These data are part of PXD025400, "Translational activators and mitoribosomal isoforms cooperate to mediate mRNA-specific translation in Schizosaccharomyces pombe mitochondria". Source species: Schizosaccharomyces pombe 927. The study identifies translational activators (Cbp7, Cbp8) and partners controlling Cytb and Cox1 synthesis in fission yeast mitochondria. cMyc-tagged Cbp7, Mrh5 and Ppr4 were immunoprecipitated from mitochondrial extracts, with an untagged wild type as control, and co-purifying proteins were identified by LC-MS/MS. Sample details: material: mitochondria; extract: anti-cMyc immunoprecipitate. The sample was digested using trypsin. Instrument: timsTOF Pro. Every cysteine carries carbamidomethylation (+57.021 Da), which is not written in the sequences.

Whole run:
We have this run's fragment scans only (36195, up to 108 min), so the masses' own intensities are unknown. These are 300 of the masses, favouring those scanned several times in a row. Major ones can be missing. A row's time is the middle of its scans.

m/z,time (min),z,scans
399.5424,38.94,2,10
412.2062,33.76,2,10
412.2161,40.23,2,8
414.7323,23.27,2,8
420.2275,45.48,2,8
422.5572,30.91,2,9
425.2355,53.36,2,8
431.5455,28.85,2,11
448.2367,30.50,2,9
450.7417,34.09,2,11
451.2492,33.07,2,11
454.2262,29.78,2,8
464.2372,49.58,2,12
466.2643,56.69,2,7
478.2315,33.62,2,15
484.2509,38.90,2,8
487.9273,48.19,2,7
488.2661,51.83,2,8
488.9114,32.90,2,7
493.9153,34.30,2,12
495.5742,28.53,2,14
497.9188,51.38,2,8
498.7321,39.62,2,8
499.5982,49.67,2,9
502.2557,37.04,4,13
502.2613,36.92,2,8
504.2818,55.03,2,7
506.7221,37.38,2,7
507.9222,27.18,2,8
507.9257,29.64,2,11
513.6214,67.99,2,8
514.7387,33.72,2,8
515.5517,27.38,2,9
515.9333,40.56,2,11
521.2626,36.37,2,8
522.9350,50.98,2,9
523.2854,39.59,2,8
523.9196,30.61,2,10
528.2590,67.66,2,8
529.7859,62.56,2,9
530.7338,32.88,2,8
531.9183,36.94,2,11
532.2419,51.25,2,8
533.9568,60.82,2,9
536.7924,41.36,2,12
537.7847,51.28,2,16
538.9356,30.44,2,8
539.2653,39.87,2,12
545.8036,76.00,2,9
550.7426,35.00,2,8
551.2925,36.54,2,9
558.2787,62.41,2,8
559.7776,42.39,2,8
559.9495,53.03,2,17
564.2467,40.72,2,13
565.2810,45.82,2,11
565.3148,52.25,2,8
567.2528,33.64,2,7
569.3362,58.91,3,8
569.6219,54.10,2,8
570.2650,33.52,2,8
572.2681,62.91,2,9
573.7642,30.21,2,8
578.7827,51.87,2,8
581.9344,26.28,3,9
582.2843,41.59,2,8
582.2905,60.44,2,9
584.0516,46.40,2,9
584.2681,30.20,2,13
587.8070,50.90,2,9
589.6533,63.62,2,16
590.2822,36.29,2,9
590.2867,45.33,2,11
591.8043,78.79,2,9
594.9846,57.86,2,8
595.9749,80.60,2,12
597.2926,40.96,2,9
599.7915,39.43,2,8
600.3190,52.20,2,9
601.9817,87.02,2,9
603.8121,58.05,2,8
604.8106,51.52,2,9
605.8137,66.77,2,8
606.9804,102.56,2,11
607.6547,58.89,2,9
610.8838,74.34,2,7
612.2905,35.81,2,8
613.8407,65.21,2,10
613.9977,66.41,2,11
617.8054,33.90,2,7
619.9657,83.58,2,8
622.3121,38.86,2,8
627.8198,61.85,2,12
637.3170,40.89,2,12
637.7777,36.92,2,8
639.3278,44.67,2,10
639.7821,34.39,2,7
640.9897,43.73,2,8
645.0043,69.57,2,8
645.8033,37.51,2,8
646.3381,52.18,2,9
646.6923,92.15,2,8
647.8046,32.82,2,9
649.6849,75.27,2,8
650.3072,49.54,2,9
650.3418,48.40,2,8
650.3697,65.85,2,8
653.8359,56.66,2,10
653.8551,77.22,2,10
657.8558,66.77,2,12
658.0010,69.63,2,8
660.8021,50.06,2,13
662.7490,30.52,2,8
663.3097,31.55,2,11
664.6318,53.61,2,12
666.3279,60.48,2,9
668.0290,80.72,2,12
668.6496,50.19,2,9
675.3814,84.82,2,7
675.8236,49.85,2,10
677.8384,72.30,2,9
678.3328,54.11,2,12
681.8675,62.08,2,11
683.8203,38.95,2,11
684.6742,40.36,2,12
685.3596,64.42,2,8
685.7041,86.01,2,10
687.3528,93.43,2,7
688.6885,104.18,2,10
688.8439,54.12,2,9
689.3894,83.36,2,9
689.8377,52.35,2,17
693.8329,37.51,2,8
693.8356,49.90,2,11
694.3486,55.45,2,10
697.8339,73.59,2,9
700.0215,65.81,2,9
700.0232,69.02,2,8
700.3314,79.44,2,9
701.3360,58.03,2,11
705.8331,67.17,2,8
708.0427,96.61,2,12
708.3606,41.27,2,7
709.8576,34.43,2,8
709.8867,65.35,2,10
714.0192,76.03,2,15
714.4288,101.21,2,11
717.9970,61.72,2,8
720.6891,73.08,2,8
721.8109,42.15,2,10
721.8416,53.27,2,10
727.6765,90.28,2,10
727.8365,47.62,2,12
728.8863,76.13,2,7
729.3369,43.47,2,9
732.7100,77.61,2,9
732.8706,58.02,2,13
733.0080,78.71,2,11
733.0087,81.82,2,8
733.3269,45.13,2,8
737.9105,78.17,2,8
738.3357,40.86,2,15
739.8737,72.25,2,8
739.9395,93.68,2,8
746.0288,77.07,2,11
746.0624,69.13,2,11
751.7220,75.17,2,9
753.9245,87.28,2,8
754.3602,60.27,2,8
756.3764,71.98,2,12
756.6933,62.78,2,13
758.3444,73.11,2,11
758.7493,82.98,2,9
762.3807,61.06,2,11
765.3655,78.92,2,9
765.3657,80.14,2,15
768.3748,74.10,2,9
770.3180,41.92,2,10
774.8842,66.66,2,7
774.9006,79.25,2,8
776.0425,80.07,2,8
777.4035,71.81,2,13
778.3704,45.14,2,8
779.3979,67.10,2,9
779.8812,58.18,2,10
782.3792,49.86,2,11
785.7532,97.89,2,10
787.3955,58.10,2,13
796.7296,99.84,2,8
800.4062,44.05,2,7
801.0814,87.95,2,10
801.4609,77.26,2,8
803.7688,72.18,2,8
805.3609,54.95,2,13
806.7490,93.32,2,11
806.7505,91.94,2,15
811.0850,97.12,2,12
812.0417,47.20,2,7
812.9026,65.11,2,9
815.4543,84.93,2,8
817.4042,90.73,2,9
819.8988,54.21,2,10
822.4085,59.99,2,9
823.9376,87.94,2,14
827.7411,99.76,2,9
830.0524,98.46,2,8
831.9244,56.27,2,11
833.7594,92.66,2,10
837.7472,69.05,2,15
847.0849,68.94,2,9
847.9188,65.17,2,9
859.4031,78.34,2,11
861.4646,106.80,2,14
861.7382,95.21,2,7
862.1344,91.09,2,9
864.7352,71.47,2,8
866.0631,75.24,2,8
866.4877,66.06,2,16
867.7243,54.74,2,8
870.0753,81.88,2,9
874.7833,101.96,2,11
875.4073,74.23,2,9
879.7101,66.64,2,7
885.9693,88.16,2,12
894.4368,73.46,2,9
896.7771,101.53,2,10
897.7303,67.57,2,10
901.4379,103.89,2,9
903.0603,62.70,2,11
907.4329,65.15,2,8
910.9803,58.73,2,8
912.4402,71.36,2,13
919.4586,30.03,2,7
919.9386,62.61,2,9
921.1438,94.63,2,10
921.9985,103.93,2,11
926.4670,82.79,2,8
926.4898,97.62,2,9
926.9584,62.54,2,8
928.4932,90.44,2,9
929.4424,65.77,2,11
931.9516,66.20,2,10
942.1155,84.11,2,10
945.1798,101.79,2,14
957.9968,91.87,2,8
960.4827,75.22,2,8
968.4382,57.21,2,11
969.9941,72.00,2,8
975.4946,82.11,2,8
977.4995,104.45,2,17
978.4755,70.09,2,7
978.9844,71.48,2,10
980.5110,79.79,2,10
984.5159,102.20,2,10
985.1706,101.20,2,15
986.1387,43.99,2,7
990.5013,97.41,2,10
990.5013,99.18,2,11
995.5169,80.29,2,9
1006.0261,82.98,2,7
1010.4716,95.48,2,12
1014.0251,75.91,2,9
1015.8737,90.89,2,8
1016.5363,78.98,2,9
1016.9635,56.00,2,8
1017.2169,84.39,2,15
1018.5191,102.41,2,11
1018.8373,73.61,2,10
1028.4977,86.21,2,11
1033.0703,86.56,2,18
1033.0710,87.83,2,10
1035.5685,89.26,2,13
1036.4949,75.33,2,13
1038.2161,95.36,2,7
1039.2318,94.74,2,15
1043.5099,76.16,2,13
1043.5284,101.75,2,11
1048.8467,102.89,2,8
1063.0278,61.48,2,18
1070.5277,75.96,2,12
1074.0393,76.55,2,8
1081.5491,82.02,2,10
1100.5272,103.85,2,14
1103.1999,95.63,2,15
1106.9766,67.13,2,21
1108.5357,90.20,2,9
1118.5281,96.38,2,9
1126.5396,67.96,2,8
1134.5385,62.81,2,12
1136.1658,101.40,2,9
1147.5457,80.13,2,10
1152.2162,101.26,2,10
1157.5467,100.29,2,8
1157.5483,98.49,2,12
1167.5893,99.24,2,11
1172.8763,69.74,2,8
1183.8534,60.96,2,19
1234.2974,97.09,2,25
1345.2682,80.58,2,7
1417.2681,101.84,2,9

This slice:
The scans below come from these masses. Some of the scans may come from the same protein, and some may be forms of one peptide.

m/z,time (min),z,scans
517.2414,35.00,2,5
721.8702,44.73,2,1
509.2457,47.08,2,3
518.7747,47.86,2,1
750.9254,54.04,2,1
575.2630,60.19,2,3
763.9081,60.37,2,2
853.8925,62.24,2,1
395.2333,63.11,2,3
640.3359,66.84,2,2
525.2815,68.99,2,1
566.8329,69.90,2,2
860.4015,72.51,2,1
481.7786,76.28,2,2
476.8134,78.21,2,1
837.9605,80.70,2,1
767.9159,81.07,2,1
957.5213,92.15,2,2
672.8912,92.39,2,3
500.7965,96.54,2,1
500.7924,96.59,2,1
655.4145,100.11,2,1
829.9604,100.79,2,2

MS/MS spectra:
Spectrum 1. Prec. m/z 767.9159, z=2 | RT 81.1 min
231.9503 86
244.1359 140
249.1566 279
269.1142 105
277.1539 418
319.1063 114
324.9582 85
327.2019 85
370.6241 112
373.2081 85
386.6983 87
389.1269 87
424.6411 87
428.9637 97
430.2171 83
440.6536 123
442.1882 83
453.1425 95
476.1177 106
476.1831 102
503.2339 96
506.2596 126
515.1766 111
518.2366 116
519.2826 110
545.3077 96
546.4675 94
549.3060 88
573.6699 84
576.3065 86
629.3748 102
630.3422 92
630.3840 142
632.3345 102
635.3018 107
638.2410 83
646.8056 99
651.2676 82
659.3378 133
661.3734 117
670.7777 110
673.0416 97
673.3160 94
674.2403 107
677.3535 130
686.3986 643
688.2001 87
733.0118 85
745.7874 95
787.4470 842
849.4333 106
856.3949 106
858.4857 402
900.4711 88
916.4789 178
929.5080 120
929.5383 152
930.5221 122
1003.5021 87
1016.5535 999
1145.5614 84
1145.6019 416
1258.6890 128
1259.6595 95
Peaks accounted for: 629.3748 = y5, 686.3986 = y6 +G, 787.4470 = y7 +T, 858.4857 = y8 +A, 929.5080 = y9 +A, 1016.5535 = y10 +S, 1145.6019 = y11 +E, 1258.6890 = y12 +L, 277.1539 = b2 +YI, 519.2826 = b4 +LE, 677.3535 = b6 +SA, 849.4333 = b8 +AT, 1003.5021 = b10 +GP, 659.3378 = b6-H2O, 249.1566 = a2
ID: YILESAATGPFLPR, probability 0.99

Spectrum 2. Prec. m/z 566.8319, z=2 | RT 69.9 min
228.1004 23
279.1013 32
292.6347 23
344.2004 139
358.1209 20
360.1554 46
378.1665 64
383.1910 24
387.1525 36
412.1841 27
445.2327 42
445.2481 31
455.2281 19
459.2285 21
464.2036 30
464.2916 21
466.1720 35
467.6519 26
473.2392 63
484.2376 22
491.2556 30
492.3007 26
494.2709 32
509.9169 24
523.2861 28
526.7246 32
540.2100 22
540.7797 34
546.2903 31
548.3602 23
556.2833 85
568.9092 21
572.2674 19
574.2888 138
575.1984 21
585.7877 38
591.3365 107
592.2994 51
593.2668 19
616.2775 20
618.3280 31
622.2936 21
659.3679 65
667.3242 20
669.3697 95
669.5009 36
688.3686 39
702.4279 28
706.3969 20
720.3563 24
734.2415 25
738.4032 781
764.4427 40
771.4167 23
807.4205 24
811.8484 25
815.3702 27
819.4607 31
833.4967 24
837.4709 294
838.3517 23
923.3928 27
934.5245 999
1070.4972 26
Peaks accounted for: 591.3365 = y5, 738.4032 = y6 +F, 837.4709 = y7 +V, 934.5245 = y8 +P, 819.4607 = y7-H2O, 360.1554 = int. FET-H2O, 378.1665 = int. FET, 445.2327 = int. ETIT, 473.2392 = int. PVFE, 574.2888 = int. PVFET
ID: VVPVFETITK, probability 0.90

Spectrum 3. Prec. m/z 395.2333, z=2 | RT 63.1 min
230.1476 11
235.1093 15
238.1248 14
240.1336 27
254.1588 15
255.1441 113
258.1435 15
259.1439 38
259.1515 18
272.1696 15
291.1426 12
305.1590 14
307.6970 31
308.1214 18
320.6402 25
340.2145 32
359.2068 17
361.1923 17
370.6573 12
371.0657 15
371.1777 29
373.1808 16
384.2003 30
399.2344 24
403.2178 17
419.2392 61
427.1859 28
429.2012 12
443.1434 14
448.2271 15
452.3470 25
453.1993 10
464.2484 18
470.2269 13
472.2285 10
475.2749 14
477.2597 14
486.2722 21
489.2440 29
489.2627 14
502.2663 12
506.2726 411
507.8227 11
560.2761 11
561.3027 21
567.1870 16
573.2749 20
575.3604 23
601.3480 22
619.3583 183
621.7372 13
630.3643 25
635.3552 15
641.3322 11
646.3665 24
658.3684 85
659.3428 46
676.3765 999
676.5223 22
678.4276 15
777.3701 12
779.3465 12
Peaks accounted for: 272.1696 = y2 +PR, 419.2392 = y3 +F, 506.2726 = y4 +S, 619.3583 = y5 +L, 676.3765 = y6 +G, 254.1588 = y2-H2O, 255.1441 = y2-NH3, 489.2440 = y4-NH3, 601.3480 = y5-H2O, 658.3684 = y6-H2O, 659.3428 = y6-NH3, 235.1093 = int. SF, 240.1336 = int. GLS-H2O, 258.1435 = int. GLS
ID: LGLSFPR, probability 0.99

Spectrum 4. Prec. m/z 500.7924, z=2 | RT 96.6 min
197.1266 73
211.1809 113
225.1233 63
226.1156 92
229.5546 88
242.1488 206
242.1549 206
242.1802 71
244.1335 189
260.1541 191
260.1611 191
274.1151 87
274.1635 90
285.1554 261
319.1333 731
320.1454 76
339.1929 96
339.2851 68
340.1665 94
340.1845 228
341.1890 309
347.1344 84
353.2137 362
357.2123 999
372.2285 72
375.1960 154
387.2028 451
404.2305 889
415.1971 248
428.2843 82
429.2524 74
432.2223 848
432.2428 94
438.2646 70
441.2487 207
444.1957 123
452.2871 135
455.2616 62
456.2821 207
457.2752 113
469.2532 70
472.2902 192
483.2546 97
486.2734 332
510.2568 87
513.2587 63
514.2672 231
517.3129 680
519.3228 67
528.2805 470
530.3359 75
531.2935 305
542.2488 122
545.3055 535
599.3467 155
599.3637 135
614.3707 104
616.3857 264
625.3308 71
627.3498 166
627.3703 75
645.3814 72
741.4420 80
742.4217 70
Peaks accounted for: 260.1611 = y2 +QL, 357.2123 = y3 +P, 456.2821 = y4 +V, 285.1554 = b3 +LGN, 432.2223 = b4 +F, 545.3055 = b5 +L, 741.4420 = b7 +VP, 242.1488 = y2-H2O, 340.1845 = y3-NH3, 415.1971 = b4-NH3, 528.2805 = b5-NH3, 627.3498 = b6-NH3, 404.2305 = a4, 517.3129 = a5
ID: LGNFLVPQL, probability 0.99

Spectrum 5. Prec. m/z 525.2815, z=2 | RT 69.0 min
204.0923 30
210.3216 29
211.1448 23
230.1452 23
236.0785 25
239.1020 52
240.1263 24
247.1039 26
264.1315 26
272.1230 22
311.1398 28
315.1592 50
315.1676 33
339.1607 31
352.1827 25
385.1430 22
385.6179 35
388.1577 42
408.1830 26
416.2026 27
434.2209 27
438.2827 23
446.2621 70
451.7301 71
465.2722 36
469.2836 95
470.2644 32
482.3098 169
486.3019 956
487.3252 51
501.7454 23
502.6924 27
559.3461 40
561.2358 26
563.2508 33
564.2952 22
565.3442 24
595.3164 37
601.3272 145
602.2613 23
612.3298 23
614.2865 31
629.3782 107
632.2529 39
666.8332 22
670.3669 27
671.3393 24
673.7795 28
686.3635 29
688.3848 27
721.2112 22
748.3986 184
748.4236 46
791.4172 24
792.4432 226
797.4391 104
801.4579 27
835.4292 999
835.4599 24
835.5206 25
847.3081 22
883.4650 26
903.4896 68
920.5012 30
Peaks accounted for: 486.3019 = y4, 601.3272 = y5 +D, 748.3986 = y6 +F, 835.4292 = y7 +S, 469.2836 = y4-NH3, 211.1448 = int. PL
ID: TISFDPLTR, probability 0.98
Further peaks fit a co-eluting peptide: MQYFPIPR/2 at m/z 526.27, with 482.3098 = y4, 629.3782 = y5, 792.4432 = y6, 920.5012 = y7

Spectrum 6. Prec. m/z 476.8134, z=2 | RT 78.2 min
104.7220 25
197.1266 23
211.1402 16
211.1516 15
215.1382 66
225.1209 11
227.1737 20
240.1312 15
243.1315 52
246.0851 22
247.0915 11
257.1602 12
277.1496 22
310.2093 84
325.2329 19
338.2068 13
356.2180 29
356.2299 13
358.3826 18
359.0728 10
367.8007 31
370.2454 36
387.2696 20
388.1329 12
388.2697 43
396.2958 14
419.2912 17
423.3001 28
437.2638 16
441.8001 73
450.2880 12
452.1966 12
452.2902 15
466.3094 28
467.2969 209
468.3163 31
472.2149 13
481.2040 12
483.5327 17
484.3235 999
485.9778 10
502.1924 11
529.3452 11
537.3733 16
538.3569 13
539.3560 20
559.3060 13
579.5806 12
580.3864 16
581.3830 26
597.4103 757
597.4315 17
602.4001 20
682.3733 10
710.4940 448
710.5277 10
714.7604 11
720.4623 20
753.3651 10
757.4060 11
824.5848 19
Peaks accounted for: 387.2696 = y3 +IVR, 484.3235 = y4 +P, 597.4103 = y5 +L, 710.4940 = y6 +I, 243.1315 = b2 +EL, 356.2180 = b3 +I, 257.1602 = y2-NH3, 370.2454 = y3-NH3, 467.2969 = y4-NH3, 580.3864 = y5-NH3, 225.1209 = b2-H2O, 338.2068 = b3-H2O, 215.1382 = a2, 227.1737 = int. LI
ID: ELILPIVR, probability 0.99

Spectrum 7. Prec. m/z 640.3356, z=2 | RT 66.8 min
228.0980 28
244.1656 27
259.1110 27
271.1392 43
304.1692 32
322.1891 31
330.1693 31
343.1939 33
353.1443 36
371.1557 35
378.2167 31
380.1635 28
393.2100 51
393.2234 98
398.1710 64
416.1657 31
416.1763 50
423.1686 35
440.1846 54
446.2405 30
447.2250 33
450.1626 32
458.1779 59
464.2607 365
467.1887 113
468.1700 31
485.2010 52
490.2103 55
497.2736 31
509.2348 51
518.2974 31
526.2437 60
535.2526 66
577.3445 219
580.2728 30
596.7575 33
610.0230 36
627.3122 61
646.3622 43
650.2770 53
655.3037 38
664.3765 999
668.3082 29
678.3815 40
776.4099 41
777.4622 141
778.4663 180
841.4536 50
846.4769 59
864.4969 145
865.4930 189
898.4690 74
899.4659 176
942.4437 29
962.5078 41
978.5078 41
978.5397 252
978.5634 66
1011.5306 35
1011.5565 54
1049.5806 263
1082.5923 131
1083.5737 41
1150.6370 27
Peaks accounted for: 322.1891 = y2 +FR, 393.2234 = y3 +A, 464.2607 = y4 +A, 577.3445 = y5 +I, 664.3765 = y6 +S, 777.4622 = y7 +L, 864.4969 = y8 +S, 978.5397 = y9 +N, 1049.5806 = y10 +A, 1150.6370 = y11 +T, 416.1763 = b4, 646.3622 = y6-H2O, 846.4769 = y8-H2O, 398.1710 = b4-H2O, 485.2010 = b5-H2O
ID: ETANSLSIAAFR, probability 0.99

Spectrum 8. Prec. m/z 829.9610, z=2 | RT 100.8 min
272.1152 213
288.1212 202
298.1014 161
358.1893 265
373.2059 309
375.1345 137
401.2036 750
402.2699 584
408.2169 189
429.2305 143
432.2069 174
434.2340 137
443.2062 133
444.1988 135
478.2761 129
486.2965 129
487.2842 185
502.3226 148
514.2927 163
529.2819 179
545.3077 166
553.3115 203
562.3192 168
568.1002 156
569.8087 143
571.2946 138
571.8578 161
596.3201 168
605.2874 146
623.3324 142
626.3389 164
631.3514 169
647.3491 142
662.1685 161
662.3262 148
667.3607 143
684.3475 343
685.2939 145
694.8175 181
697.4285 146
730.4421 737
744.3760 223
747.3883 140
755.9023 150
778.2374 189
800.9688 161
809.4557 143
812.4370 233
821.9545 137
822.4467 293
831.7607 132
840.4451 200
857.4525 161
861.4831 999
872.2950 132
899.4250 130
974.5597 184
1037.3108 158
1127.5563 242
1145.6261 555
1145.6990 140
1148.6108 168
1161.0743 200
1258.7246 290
Peaks accounted for: 402.2699 = y4, 730.4421 = y7 +SQI, 861.4831 = y8 +M, 974.5597 = y9 +L, 1145.6261 = y11 +GN, 1258.7246 = y12 +L, 401.2036 = b4, 514.2927 = b5 +L, 1127.5563 = b11-NH3, 373.2059 = a4
ID: LSAELGNLMSQILAAK, probability 0.90

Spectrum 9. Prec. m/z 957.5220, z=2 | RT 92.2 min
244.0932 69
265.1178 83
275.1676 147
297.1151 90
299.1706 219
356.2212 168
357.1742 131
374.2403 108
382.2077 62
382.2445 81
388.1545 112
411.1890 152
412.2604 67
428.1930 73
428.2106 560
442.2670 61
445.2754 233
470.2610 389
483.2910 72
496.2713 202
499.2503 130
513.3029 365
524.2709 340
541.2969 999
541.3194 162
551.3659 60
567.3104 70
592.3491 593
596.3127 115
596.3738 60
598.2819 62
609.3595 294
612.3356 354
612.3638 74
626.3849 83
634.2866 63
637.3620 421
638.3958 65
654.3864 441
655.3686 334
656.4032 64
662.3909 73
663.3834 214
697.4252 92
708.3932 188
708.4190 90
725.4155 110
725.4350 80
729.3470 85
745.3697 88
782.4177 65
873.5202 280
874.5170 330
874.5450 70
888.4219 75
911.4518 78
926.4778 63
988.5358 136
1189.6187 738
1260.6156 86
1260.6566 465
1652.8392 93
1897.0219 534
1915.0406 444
Peaks accounted for: 275.1676 = y3 +AGK, 374.2403 = y4 +V, 445.2754 = y5 +A, 592.3491 = y6 +F, 663.3834 = y7 +A, 873.5202 = y9 +PL, 988.5358 = y10 +D, 1189.6187 = y12 +SN, 1260.6566 = y13 +A, 356.2212 = b3 +LLE, 470.2610 = b4 +N, 541.2969 = b5 +A, 654.3864 = b6 +L, 725.4155 = b7 +A, 926.4778 = b9 +SN, 524.2709 = b5-NH3, 637.3620 = b6-NH3, 708.3932 = b7-NH3, 442.2670 = a4, 513.3029 = a5, 626.3849 = a6, 697.4252 = a7, 244.0932 = int. EN, 299.1706 = int. NAL, 357.1742 = int. LEN, 428.2106 = int. LENA
ID: LLENALASNDPLAFAVAGK, probability 0.99

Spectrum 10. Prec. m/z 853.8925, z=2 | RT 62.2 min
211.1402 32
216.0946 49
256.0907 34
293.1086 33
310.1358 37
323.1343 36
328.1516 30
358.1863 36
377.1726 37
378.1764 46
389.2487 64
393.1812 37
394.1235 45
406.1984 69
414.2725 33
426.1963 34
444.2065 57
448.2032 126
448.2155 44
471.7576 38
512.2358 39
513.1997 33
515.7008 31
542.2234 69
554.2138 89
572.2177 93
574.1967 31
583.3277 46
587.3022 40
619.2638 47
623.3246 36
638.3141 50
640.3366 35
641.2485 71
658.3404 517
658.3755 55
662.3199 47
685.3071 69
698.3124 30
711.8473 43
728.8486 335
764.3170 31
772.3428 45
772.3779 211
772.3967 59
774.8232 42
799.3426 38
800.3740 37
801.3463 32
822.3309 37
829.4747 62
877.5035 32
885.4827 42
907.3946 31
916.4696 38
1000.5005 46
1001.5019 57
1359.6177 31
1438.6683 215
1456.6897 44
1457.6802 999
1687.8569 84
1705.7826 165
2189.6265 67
Peaks accounted for: 377.1726 = y3 +DDK, 448.2032 = y4 +A, 658.3404 = y6 +PI, 772.3779 = y7 +N, 885.4827 = y8 +L, 1000.5005 = y9 +D, 1359.6177 = y12 +TEE, 1456.6897 = y13 +P, 728.8486 = y13++, 822.3309 = b7, 640.3366 = y6-H2O, 378.1764 = y7-NH3++, 1438.6683 = y13-H2O, 328.1516 = int. PTE, 512.2358 = int. PIADD, 685.3071 = int. PTEEDL, 1001.5019 = y9 13C
ID: YSPTEEDLNPIADDK, probability 0.99

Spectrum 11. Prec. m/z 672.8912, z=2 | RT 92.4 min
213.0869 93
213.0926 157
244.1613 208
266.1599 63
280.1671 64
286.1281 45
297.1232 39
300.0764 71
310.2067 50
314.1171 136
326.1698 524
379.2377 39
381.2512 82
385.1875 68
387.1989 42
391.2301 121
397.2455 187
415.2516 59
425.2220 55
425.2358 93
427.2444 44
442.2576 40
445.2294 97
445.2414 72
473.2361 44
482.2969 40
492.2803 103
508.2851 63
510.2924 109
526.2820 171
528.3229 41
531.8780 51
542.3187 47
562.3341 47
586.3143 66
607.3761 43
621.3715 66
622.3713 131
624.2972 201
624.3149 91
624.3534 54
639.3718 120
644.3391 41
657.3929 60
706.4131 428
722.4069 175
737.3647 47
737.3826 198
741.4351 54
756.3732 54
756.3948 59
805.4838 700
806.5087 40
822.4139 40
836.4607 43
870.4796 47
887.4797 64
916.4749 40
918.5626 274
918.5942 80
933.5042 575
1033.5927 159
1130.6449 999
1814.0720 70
Peaks accounted for: 244.1613 = y2 +PK, 391.2301 = y3 +F, 492.2803 = y4 +T, 706.4131 = y6 +TL, 805.4838 = y7 +V, 918.5626 = y8 +L, 1033.5927 = y9 +D, 1130.6449 = y10 +P, 622.3713 = y11++ +L, 639.3718 = b6, 621.3715 = b6-H2O, 722.4069 = b7-H2O, 213.0869 = int. PD, 326.1698 = int. LPD, 415.2516 = int. VTLT, 425.2358 = int. PDLV
ID: TLPDLVTLTFPK, probability 0.99

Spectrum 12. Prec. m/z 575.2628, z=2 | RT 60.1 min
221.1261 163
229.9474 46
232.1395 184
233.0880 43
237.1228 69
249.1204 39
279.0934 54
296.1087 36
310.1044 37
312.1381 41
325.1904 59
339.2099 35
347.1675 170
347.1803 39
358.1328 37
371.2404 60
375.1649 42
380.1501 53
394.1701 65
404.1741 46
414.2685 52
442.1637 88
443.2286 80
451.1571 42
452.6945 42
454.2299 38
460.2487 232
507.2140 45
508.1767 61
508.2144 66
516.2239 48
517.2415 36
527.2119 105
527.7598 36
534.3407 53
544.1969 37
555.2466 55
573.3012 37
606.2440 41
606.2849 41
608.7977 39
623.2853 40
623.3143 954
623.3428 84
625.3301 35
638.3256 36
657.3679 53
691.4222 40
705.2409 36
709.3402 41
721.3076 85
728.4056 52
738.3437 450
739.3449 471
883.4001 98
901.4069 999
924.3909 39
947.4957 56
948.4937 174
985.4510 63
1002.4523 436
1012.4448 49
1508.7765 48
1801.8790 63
Peaks accounted for: 232.1395 = y2 +GR, 347.1675 = y3 +D, 460.2487 = y4 +I, 623.3143 = y5 +Y, 738.3437 = y6 +D, 901.4069 = y7 +Y, 1002.4523 = y8 +T, 249.1204 = b2 +FT, 527.2119 = b4 +YD, 443.2286 = y4-NH3, 606.2849 = y5-NH3, 721.3076 = y6-NH3, 883.4001 = y7-H2O, 394.1701 = b3-H2O, 221.1261 = a2, 442.1637 = int. YDY, 555.2466 = int. YDYI
ID: FTYDYIDGR, probability 0.99

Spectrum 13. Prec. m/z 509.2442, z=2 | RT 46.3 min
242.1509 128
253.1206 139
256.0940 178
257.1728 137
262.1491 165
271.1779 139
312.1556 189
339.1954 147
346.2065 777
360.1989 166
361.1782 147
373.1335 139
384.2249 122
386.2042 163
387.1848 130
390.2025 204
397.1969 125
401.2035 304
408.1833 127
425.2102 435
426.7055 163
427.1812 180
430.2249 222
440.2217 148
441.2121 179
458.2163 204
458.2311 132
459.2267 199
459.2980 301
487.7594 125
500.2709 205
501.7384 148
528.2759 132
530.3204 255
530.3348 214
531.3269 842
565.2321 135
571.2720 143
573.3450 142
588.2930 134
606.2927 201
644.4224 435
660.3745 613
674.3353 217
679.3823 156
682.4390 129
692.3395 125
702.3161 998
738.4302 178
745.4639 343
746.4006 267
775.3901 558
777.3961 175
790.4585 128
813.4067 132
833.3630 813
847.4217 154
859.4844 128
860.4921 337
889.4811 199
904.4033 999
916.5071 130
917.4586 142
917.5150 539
Peaks accounted for: 262.1491 = y2 +SR, 425.2102 = y3 +Y, 702.3161 = y5 +NY, 833.3630 = y6 +M, 904.4033 = y7 +A, 408.1833 = y3-NH3
ID: IAMNYYSR, probability 0.98

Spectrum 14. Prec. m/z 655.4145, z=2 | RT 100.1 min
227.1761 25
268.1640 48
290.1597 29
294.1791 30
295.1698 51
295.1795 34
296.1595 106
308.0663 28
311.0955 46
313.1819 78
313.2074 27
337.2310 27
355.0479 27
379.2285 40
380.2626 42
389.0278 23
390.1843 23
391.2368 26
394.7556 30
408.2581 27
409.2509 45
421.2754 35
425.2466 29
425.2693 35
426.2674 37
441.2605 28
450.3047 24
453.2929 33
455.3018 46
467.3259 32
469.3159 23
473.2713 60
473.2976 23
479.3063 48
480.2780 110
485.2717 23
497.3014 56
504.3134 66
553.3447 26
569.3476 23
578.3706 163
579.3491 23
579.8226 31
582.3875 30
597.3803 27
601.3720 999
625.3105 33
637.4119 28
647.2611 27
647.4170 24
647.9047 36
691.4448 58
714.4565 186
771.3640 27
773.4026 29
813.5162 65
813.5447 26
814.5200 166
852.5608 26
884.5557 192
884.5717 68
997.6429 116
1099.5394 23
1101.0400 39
Peaks accounted for: 294.1791 = y2 +FK, 504.3134 = y4 +PI, 601.3720 = y5 +P, 714.4565 = y6 +L, 813.5162 = y7 +V, 884.5557 = y8 +A, 997.6429 = y9 +L, 313.1819 = b3 +QAL, 426.2674 = b4 +L, 497.3014 = b5 +A, 295.1795 = b3-H2O, 296.1595 = b3-NH3, 408.2581 = b4-H2O, 409.2509 = b4-NH3, 479.3063 = b5-H2O, 480.2780 = b5-NH3, 578.3706 = b6-H2O, 579.3491 = b6-NH3, 691.4448 = b7-H2O, 421.2754 = int. LPPI
ID: QALLAVLPPIFK, probability 0.99

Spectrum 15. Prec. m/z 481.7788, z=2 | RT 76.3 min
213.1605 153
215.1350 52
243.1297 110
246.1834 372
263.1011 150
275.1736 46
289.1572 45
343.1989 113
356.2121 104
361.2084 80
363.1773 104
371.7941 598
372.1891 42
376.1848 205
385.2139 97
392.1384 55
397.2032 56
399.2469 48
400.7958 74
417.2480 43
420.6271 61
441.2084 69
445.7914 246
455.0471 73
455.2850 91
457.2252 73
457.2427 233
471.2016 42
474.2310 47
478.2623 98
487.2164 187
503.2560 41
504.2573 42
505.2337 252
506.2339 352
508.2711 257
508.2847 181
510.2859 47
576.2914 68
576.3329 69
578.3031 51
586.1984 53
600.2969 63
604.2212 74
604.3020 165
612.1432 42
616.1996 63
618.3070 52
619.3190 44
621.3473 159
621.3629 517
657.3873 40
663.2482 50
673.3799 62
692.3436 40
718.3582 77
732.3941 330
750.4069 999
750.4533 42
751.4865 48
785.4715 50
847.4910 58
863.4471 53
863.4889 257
Peaks accounted for: 246.1834 = y2 +VK, 361.2084 = y3 +D, 508.2711 = y4 +F, 621.3629 = y5 +L, 750.4069 = y6 +E, 863.4889 = y7 +L, 213.1605 = b2 +VL, 455.2850 = b4 +EL, 343.1989 = y3-H2O, 732.3941 = y6-H2O, 376.1848 = int. LFD, 505.2337 = int. ELFD
ID: VLELFDVK, probability 0.99

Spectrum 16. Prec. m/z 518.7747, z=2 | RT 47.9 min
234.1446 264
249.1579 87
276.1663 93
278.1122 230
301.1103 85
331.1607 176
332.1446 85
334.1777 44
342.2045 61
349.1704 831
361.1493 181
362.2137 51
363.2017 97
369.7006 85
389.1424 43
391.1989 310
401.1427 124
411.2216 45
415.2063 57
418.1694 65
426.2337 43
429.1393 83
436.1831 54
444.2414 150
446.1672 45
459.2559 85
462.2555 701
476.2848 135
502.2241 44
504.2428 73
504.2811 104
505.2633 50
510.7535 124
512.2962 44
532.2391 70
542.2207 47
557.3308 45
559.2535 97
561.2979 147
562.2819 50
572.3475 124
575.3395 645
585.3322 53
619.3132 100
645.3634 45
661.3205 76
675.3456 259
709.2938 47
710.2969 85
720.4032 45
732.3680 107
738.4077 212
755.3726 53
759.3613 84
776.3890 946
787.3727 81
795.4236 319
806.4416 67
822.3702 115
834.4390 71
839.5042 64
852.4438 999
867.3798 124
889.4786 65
Peaks accounted for: 276.1663 = y2 +TR, 391.1989 = y3 +D, 561.2979 = y5 +AV, 675.3456 = y6 +N, 776.3890 = y7 +T, 889.4786 = y8 +I, 362.2137 = b3 +FIT, 759.3613 = y7-NH3
ID: FITNAVDTR, probability 0.99

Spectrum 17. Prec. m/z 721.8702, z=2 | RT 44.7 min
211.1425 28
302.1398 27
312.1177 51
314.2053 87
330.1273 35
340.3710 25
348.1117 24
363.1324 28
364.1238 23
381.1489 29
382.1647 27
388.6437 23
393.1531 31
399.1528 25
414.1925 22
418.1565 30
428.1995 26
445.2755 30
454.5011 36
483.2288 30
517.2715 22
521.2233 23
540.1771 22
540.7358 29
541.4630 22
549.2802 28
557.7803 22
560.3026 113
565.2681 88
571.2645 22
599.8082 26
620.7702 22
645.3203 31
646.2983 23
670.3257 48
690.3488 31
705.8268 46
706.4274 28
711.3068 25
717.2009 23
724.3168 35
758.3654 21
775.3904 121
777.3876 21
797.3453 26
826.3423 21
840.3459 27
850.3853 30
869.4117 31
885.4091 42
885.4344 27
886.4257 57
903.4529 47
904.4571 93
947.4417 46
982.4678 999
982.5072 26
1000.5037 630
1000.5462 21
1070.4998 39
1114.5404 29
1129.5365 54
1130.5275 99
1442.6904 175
Peaks accounted for: 670.3257 = y5, 885.4091 = y7 +TN, 982.4678 = y8 +P, 1129.5365 = y9 +F, 565.2681 = y9++, 314.2053 = b3 +TVI, 483.2288 = y8-NH3++, 885.4344 = b8-NH3, 1114.5404 = b10-NH3
ID: TVIFPTNEQTHR, probability 0.90

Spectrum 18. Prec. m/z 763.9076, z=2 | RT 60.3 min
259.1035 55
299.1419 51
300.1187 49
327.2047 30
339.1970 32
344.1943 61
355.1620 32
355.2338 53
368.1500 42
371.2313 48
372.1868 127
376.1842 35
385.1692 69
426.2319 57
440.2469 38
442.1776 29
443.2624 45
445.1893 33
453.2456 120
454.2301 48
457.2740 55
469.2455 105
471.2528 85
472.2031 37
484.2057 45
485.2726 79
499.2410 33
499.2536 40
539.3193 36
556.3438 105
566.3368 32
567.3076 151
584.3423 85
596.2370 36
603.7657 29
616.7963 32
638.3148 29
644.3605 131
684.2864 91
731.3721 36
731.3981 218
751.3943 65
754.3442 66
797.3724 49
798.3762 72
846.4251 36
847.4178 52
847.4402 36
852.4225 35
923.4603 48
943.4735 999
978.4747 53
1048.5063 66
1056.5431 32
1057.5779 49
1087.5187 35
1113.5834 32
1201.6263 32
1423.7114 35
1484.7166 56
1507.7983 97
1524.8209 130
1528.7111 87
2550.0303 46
Peaks accounted for: 644.3605 = y6, 731.3981 = y7 +S, 846.4251 = y8 +D, 943.4735 = y9 +P, 1056.5431 = y10 +I, 1113.5834 = y11 +G, 327.2047 = b3 +LVN, 471.2528 = b5 +SG, 584.3423 = b6 +I, 453.2456 = b5-H2O, 454.2301 = b5-NH3, 566.3368 = b6-H2O, 567.3076 = b6-NH3, 443.2624 = a5, 556.3438 = a6, 259.1035 = int. NSG, 300.1187 = int. PDS, 372.1868 = int. NSGI, 484.2057 = int. PDSPS
ID: LVNSGIPDSPSEAIK, probability 0.99

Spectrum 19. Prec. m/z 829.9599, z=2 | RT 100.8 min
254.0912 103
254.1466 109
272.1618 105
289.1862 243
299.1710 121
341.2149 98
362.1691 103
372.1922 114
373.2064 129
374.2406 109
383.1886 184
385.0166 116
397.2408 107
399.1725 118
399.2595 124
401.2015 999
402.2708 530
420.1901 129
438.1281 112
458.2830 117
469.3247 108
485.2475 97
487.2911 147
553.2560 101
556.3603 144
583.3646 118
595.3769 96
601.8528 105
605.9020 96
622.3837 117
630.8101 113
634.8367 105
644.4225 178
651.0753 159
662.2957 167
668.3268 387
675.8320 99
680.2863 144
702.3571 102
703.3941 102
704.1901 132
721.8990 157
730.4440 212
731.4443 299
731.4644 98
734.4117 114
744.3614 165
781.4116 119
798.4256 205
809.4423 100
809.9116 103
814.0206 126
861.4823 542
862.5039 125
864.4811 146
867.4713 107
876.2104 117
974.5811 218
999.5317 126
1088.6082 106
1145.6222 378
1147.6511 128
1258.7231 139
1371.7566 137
Same precursor as scan 8 and at about the same time. The peaks in common include scan 8's b4, y4, y7, y8, y9, y11 and y12.
Peaks accounted for: 289.1862 = y3 +AAK, 402.2708 = y4 +L, 730.4440 = y7 +SQI, 861.4823 = y8 +M, 974.5811 = y9 +L, 1088.6082 = y10 +N, 1145.6222 = y11 +G, 1258.7231 = y12 +L, 272.1618 = b3 +LSA, 401.2015 = b4 +E, 798.4256 = b8, 254.1466 = b3-H2O, 383.1886 = b4-H2O, 668.3268 = b7-NH3, 781.4116 = b8-NH3, 373.2064 = a4
ID: LSAELGNLMSQILAAK, probability 0.99

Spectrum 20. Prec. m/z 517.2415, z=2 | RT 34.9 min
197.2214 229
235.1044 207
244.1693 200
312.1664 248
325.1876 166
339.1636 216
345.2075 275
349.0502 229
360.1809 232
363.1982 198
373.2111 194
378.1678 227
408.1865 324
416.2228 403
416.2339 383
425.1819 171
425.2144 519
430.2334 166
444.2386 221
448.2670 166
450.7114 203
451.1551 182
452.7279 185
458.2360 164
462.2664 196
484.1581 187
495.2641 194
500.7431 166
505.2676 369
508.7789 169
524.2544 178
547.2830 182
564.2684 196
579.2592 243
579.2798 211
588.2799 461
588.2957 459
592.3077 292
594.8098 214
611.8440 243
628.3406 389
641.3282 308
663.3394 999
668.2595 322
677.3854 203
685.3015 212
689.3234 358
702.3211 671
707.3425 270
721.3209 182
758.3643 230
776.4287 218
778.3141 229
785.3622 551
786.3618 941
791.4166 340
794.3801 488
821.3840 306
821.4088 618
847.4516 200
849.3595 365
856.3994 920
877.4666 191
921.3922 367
Compared with scan 13, this peptide measures about 15.99 Da heavier. The peaks in common include that scan's y3 and y5. Moved by the same mass: scan 13's y6 to 849.3595.
Peaks accounted for: 425.2144 = y3 +YSR, 588.2799 = y4 +Y, 702.3211 = y5 +N, 849.3595 = y6 +M[+15.9949], 425.1819 = y6++, 408.1865 = y3-NH3, 685.3015 = y5-NH3, 785.3622 = y6-CH4SO, 856.3994 = y7-CH4SO
ID: IAM[+15.9949]NYYSR, probability 0.90

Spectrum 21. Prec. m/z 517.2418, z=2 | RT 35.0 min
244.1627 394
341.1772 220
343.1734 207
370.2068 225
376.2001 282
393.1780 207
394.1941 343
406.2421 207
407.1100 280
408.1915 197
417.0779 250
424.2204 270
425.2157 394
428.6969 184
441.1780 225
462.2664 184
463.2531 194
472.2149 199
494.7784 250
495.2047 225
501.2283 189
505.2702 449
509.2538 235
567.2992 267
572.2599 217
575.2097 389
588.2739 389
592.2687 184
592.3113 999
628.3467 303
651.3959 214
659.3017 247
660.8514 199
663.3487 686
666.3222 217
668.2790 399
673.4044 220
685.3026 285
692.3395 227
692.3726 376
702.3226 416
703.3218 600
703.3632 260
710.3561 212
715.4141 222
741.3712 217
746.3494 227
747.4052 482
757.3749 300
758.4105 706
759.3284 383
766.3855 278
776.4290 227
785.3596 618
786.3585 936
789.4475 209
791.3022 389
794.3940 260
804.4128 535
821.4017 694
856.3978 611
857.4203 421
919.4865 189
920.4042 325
The same precursor as scan 20 and at about the same time. Shared peaks include that scan's y3, y4 and y5.
Peaks accounted for: 425.2157 = y3 +YSR, 588.2739 = y4 +Y, 702.3226 = y5 +N, 920.4042 = y7 +AM[+15.9949], 408.1915 = y3-NH3, 685.3026 = y5-NH3, 785.3596 = y6-CH4SO, 856.3978 = y7-CH4SO
ID: IAM[+15.9949]NYYSR, probability 0.90

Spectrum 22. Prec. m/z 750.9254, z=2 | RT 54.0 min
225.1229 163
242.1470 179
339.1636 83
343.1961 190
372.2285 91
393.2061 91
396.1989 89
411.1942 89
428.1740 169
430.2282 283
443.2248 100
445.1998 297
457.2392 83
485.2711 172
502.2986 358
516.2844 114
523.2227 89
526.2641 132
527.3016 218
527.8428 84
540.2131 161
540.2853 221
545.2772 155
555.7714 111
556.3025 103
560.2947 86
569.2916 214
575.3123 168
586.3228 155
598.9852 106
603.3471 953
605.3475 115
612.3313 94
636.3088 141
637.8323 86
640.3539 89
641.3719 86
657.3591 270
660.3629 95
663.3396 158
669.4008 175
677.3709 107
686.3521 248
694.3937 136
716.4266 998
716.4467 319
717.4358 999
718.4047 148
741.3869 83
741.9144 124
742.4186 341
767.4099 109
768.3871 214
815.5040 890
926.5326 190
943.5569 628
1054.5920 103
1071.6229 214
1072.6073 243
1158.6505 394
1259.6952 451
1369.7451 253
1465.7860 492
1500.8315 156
Peaks accounted for: 502.2986 = y4, 603.3471 = y5 +T, 716.4266 = y6 +L, 815.5040 = y7 +V, 943.5569 = y8 +Q, 1071.6229 = y9 +Q, 1158.6505 = y10 +S, 1259.6952 = y11 +T, 694.3937 = y12++ +Q, 242.1470 = b2 +LQ, 343.1961 = b3 +T, 430.2282 = b4 +S, 686.3521 = b6 +QQ, 485.2711 = y4-NH3, 586.3228 = y5-NH3, 926.5326 = y8-NH3, 1054.5920 = y9-NH3, 527.3016 = y9-H2O++, 1369.7451 = y12-H2O, 225.1229 = b2-NH3, 540.2853 = b5-H2O, 767.4099 = b7-H2O, 768.3871 = b7-NH3, 741.9144 = precursor-H2O++, 742.4186 = precursor-NH3++, 1500.8315 = precursor, 443.2248 = int. SQQV, 457.2392 = int. LTNQ
ID: LQTSQQVLTNQIK, probability 0.99

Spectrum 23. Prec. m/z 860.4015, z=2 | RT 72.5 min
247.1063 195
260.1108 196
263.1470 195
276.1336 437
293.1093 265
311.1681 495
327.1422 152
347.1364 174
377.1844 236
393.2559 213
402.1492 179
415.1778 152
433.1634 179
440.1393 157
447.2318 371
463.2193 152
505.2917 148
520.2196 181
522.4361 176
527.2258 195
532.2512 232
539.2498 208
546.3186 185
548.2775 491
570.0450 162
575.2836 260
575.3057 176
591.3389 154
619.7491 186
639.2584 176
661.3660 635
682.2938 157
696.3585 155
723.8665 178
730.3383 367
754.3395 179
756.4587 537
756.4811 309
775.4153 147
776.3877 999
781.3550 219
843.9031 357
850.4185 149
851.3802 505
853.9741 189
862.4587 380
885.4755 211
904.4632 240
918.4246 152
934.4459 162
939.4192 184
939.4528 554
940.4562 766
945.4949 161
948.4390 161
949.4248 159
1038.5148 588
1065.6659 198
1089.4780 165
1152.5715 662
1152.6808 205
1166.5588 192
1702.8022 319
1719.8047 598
Peaks accounted for: 447.2318 = y4, 548.2775 = y5 +T, 661.3660 = y6 +L, 776.3877 = y7 +D, 939.4528 = y8 +Y, 1038.5148 = y9 +V, 1152.5715 = y10 +N, 293.1093 = b2 +EY, 682.2938 = b5 +FQN, 781.3550 = b6 +V, 851.3802 = precursor-H2O++, 1719.8047 = precursor, 377.1844 = int. NVY
ID: EYFQNVYDLTGSQR, probability 0.99

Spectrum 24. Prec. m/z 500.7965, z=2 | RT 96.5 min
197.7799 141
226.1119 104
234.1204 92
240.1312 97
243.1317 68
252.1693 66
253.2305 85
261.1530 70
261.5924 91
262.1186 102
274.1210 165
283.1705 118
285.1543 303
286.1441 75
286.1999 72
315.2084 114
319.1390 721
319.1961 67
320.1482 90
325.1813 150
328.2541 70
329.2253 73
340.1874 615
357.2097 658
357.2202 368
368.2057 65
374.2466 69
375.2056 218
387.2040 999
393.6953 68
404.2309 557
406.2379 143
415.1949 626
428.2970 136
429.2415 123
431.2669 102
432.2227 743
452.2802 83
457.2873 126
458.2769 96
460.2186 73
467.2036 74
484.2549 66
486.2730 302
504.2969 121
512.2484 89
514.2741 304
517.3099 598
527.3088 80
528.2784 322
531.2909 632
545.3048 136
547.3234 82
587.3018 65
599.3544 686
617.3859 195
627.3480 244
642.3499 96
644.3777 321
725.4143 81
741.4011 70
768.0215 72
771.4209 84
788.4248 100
Same precursor as scan 4 and at about the same time. Recurring here: scan 4's b3, b4, b5 and y3.
Peaks accounted for: 357.2097 = y3 +PQL, 285.1543 = b3 +LGN, 432.2227 = b4 +F, 545.3048 = b5 +L, 644.3777 = b6 +V, 243.1317 = y2-NH3, 340.1874 = y3-NH3, 415.1949 = b4-NH3, 528.2784 = b5-NH3, 627.3480 = b6-NH3, 517.3099 = a5, 319.1390 = int. GNF
ID: LGNFLVPQL, probability 0.98

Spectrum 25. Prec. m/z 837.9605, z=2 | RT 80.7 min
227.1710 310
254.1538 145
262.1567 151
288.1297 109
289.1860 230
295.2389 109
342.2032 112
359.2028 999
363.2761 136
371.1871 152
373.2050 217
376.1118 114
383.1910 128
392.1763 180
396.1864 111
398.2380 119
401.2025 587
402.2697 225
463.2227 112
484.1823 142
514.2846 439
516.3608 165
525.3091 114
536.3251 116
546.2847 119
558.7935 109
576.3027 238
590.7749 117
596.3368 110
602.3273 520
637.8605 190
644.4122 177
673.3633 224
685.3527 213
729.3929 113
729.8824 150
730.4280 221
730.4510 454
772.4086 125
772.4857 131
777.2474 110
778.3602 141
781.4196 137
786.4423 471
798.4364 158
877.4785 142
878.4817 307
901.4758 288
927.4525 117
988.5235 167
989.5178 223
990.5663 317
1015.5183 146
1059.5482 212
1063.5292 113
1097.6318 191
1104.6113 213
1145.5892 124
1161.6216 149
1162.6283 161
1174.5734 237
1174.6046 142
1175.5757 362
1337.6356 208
Against scan 8, the neutral mass is about 16.00 Da heavier. The peaks in common include that scan's b4, b5, y4 and y7. Moved by the same mass: that scan's y8 to 877.4785, y9 to 990.5663, y11 to 1161.6216.
Peaks accounted for: 289.1860 = y3 +AAK, 402.2697 = y4 +L, 730.4510 = y7 +SQI, 877.4785 = y8 +M[+15.9949], 990.5663 = y9 +L, 1104.6113 = y10 +N, 1161.6216 = y11 +G, 637.8605 = y12++ +L, 781.4196 = y15++ +SAE, 401.2025 = b4, 514.2846 = b5 +L, 685.3527 = b7 +GN, 798.4364 = b8 +L, 1097.6318 = y11-CH4SO, 729.3929 = y14-NH3++, 772.4086 = y15-H2O++, 254.1538 = b3-H2O, 383.1910 = b4-H2O, 927.4525 = b9-H2O, 373.2050 = a4, 398.2380 = int. LGNL, 1162.6283 = y11 13C
ID: LSAELGNLM[+15.9949]SQILAAK, probability 0.99

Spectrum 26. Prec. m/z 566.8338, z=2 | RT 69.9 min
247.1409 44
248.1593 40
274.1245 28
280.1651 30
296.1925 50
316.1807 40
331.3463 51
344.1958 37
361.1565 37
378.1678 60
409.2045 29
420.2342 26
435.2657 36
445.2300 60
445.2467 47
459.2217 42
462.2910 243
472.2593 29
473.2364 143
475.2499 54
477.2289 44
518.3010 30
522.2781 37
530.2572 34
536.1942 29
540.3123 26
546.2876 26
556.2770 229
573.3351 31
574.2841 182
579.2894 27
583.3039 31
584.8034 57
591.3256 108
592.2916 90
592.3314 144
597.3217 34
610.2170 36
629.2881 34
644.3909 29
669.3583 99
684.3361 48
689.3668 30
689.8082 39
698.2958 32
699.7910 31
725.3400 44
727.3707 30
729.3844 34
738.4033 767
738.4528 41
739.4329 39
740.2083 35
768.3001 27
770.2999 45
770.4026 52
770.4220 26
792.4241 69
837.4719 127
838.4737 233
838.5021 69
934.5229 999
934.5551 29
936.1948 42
The same precursor as scan 2 and at about the same time. Shared peaks include scan 2's y5, y6, y7 and y8.
Peaks accounted for: 248.1593 = y2 +TK, 462.2910 = y4 +TI, 591.3256 = y5 +E, 738.4033 = y6 +F, 837.4719 = y7 +V, 934.5229 = y8 +P, 296.1925 = b3 +VVP, 344.1958 = int. PVF, 378.1678 = int. FET, 445.2300 = int. ETIT, 473.2364 = int. PVFE, 574.2841 = int. PVFET
ID: VVPVFETITK, probability 0.99

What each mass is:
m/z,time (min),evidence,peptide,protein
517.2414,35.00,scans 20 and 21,IAM[+15.9949]NYYSR,SPBC28F2.08c
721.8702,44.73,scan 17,TVIFPTNEQTHR,SPBC28F2.08c
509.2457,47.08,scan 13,IAMNYYSR,SPBC28F2.08c
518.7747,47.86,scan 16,FITNAVDTR,cog3
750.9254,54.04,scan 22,LQTSQQVLTNQIK,rga8
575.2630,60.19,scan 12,FTYDYIDGR,SPBC28F2.08c
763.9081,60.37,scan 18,LVNSGIPDSPSEAIK,SPBC28F2.08c
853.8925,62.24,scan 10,YSPTEEDLNPIADDK,cog3
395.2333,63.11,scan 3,LGLSFPR,SPBC28F2.08c
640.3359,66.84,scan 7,ETANSLSIAAFR,SPBC28F2.08c
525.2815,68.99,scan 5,TISFDPLTR,SPBC28F2.08c
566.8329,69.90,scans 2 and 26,VVPVFETITK,fas1
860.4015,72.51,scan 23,EYFQNVYDLTGSQR,fas1
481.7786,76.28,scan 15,VLELFDVK,SPBC28F2.08c
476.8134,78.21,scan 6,ELILPIVR,SPAC823.11
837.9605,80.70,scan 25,LSAELGNLM[+15.9949]SQILAAK,SPBC28F2.08c
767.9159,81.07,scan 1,YILESAATGPFLPR,rga8
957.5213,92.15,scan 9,LLENALASNDPLAFAVAGK,SPBC28F2.08c
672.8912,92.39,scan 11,TLPDLVTLTFPK,SPBC28F2.08c
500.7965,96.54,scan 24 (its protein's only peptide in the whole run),LGNFLVPQL,SPAC823.17 (rests on one peptide)
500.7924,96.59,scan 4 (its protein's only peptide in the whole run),LGNFLVPQL,SPAC823.17 (rests on one peptide)
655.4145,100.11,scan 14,QALLAVLPPIFK,SPAC823.11
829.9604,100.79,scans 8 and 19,LSAELGNLMSQILAAK,SPBC28F2.08c

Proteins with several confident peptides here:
- Scans 1 and 22: 2 peptides of Rho-GTPase-activating protein 8 (rga8, Q09697). These scans cover residues 119-131 and 423-436 of its 777 residues.
- Scans 2, 23 and 26: 2 peptides of Fatty acid synthase subunit beta (fas1, Q9UUG0). These scans cover residues 1768-1777 and 2046-2059 of its 2073 residues.
- Scans 3, 5, 7, 8, 9, 11, 12, 13, 15, 17, 18, 19, 20, 21 and 25: 11 peptides of Putative ERAD-associated E3 ubiquitin-protein ligase component (SPBC28F2.08c, Q9USV0). These scans cover residues 55-66, 101-107, 246-260, 274-285, 342-360, 413-429, 435-450, 461-472, 476-483 and 664-672 of its 713 residues.
- Scans 6 and 14: 2 peptides of Dihydrosphingosine 1-phosphate phosphatase C823.11 (SPAC823.11, Q9P6N5). These scans cover residues 40-47 and 320-331 of its 411 residues.
- Scans 10 and 16: 2 peptides of Conserved oligomeric Golgi complex subunit 3 (cog3, Q9Y7Z4). These scans cover residues 451-465 and 610-618 of its 735 residues.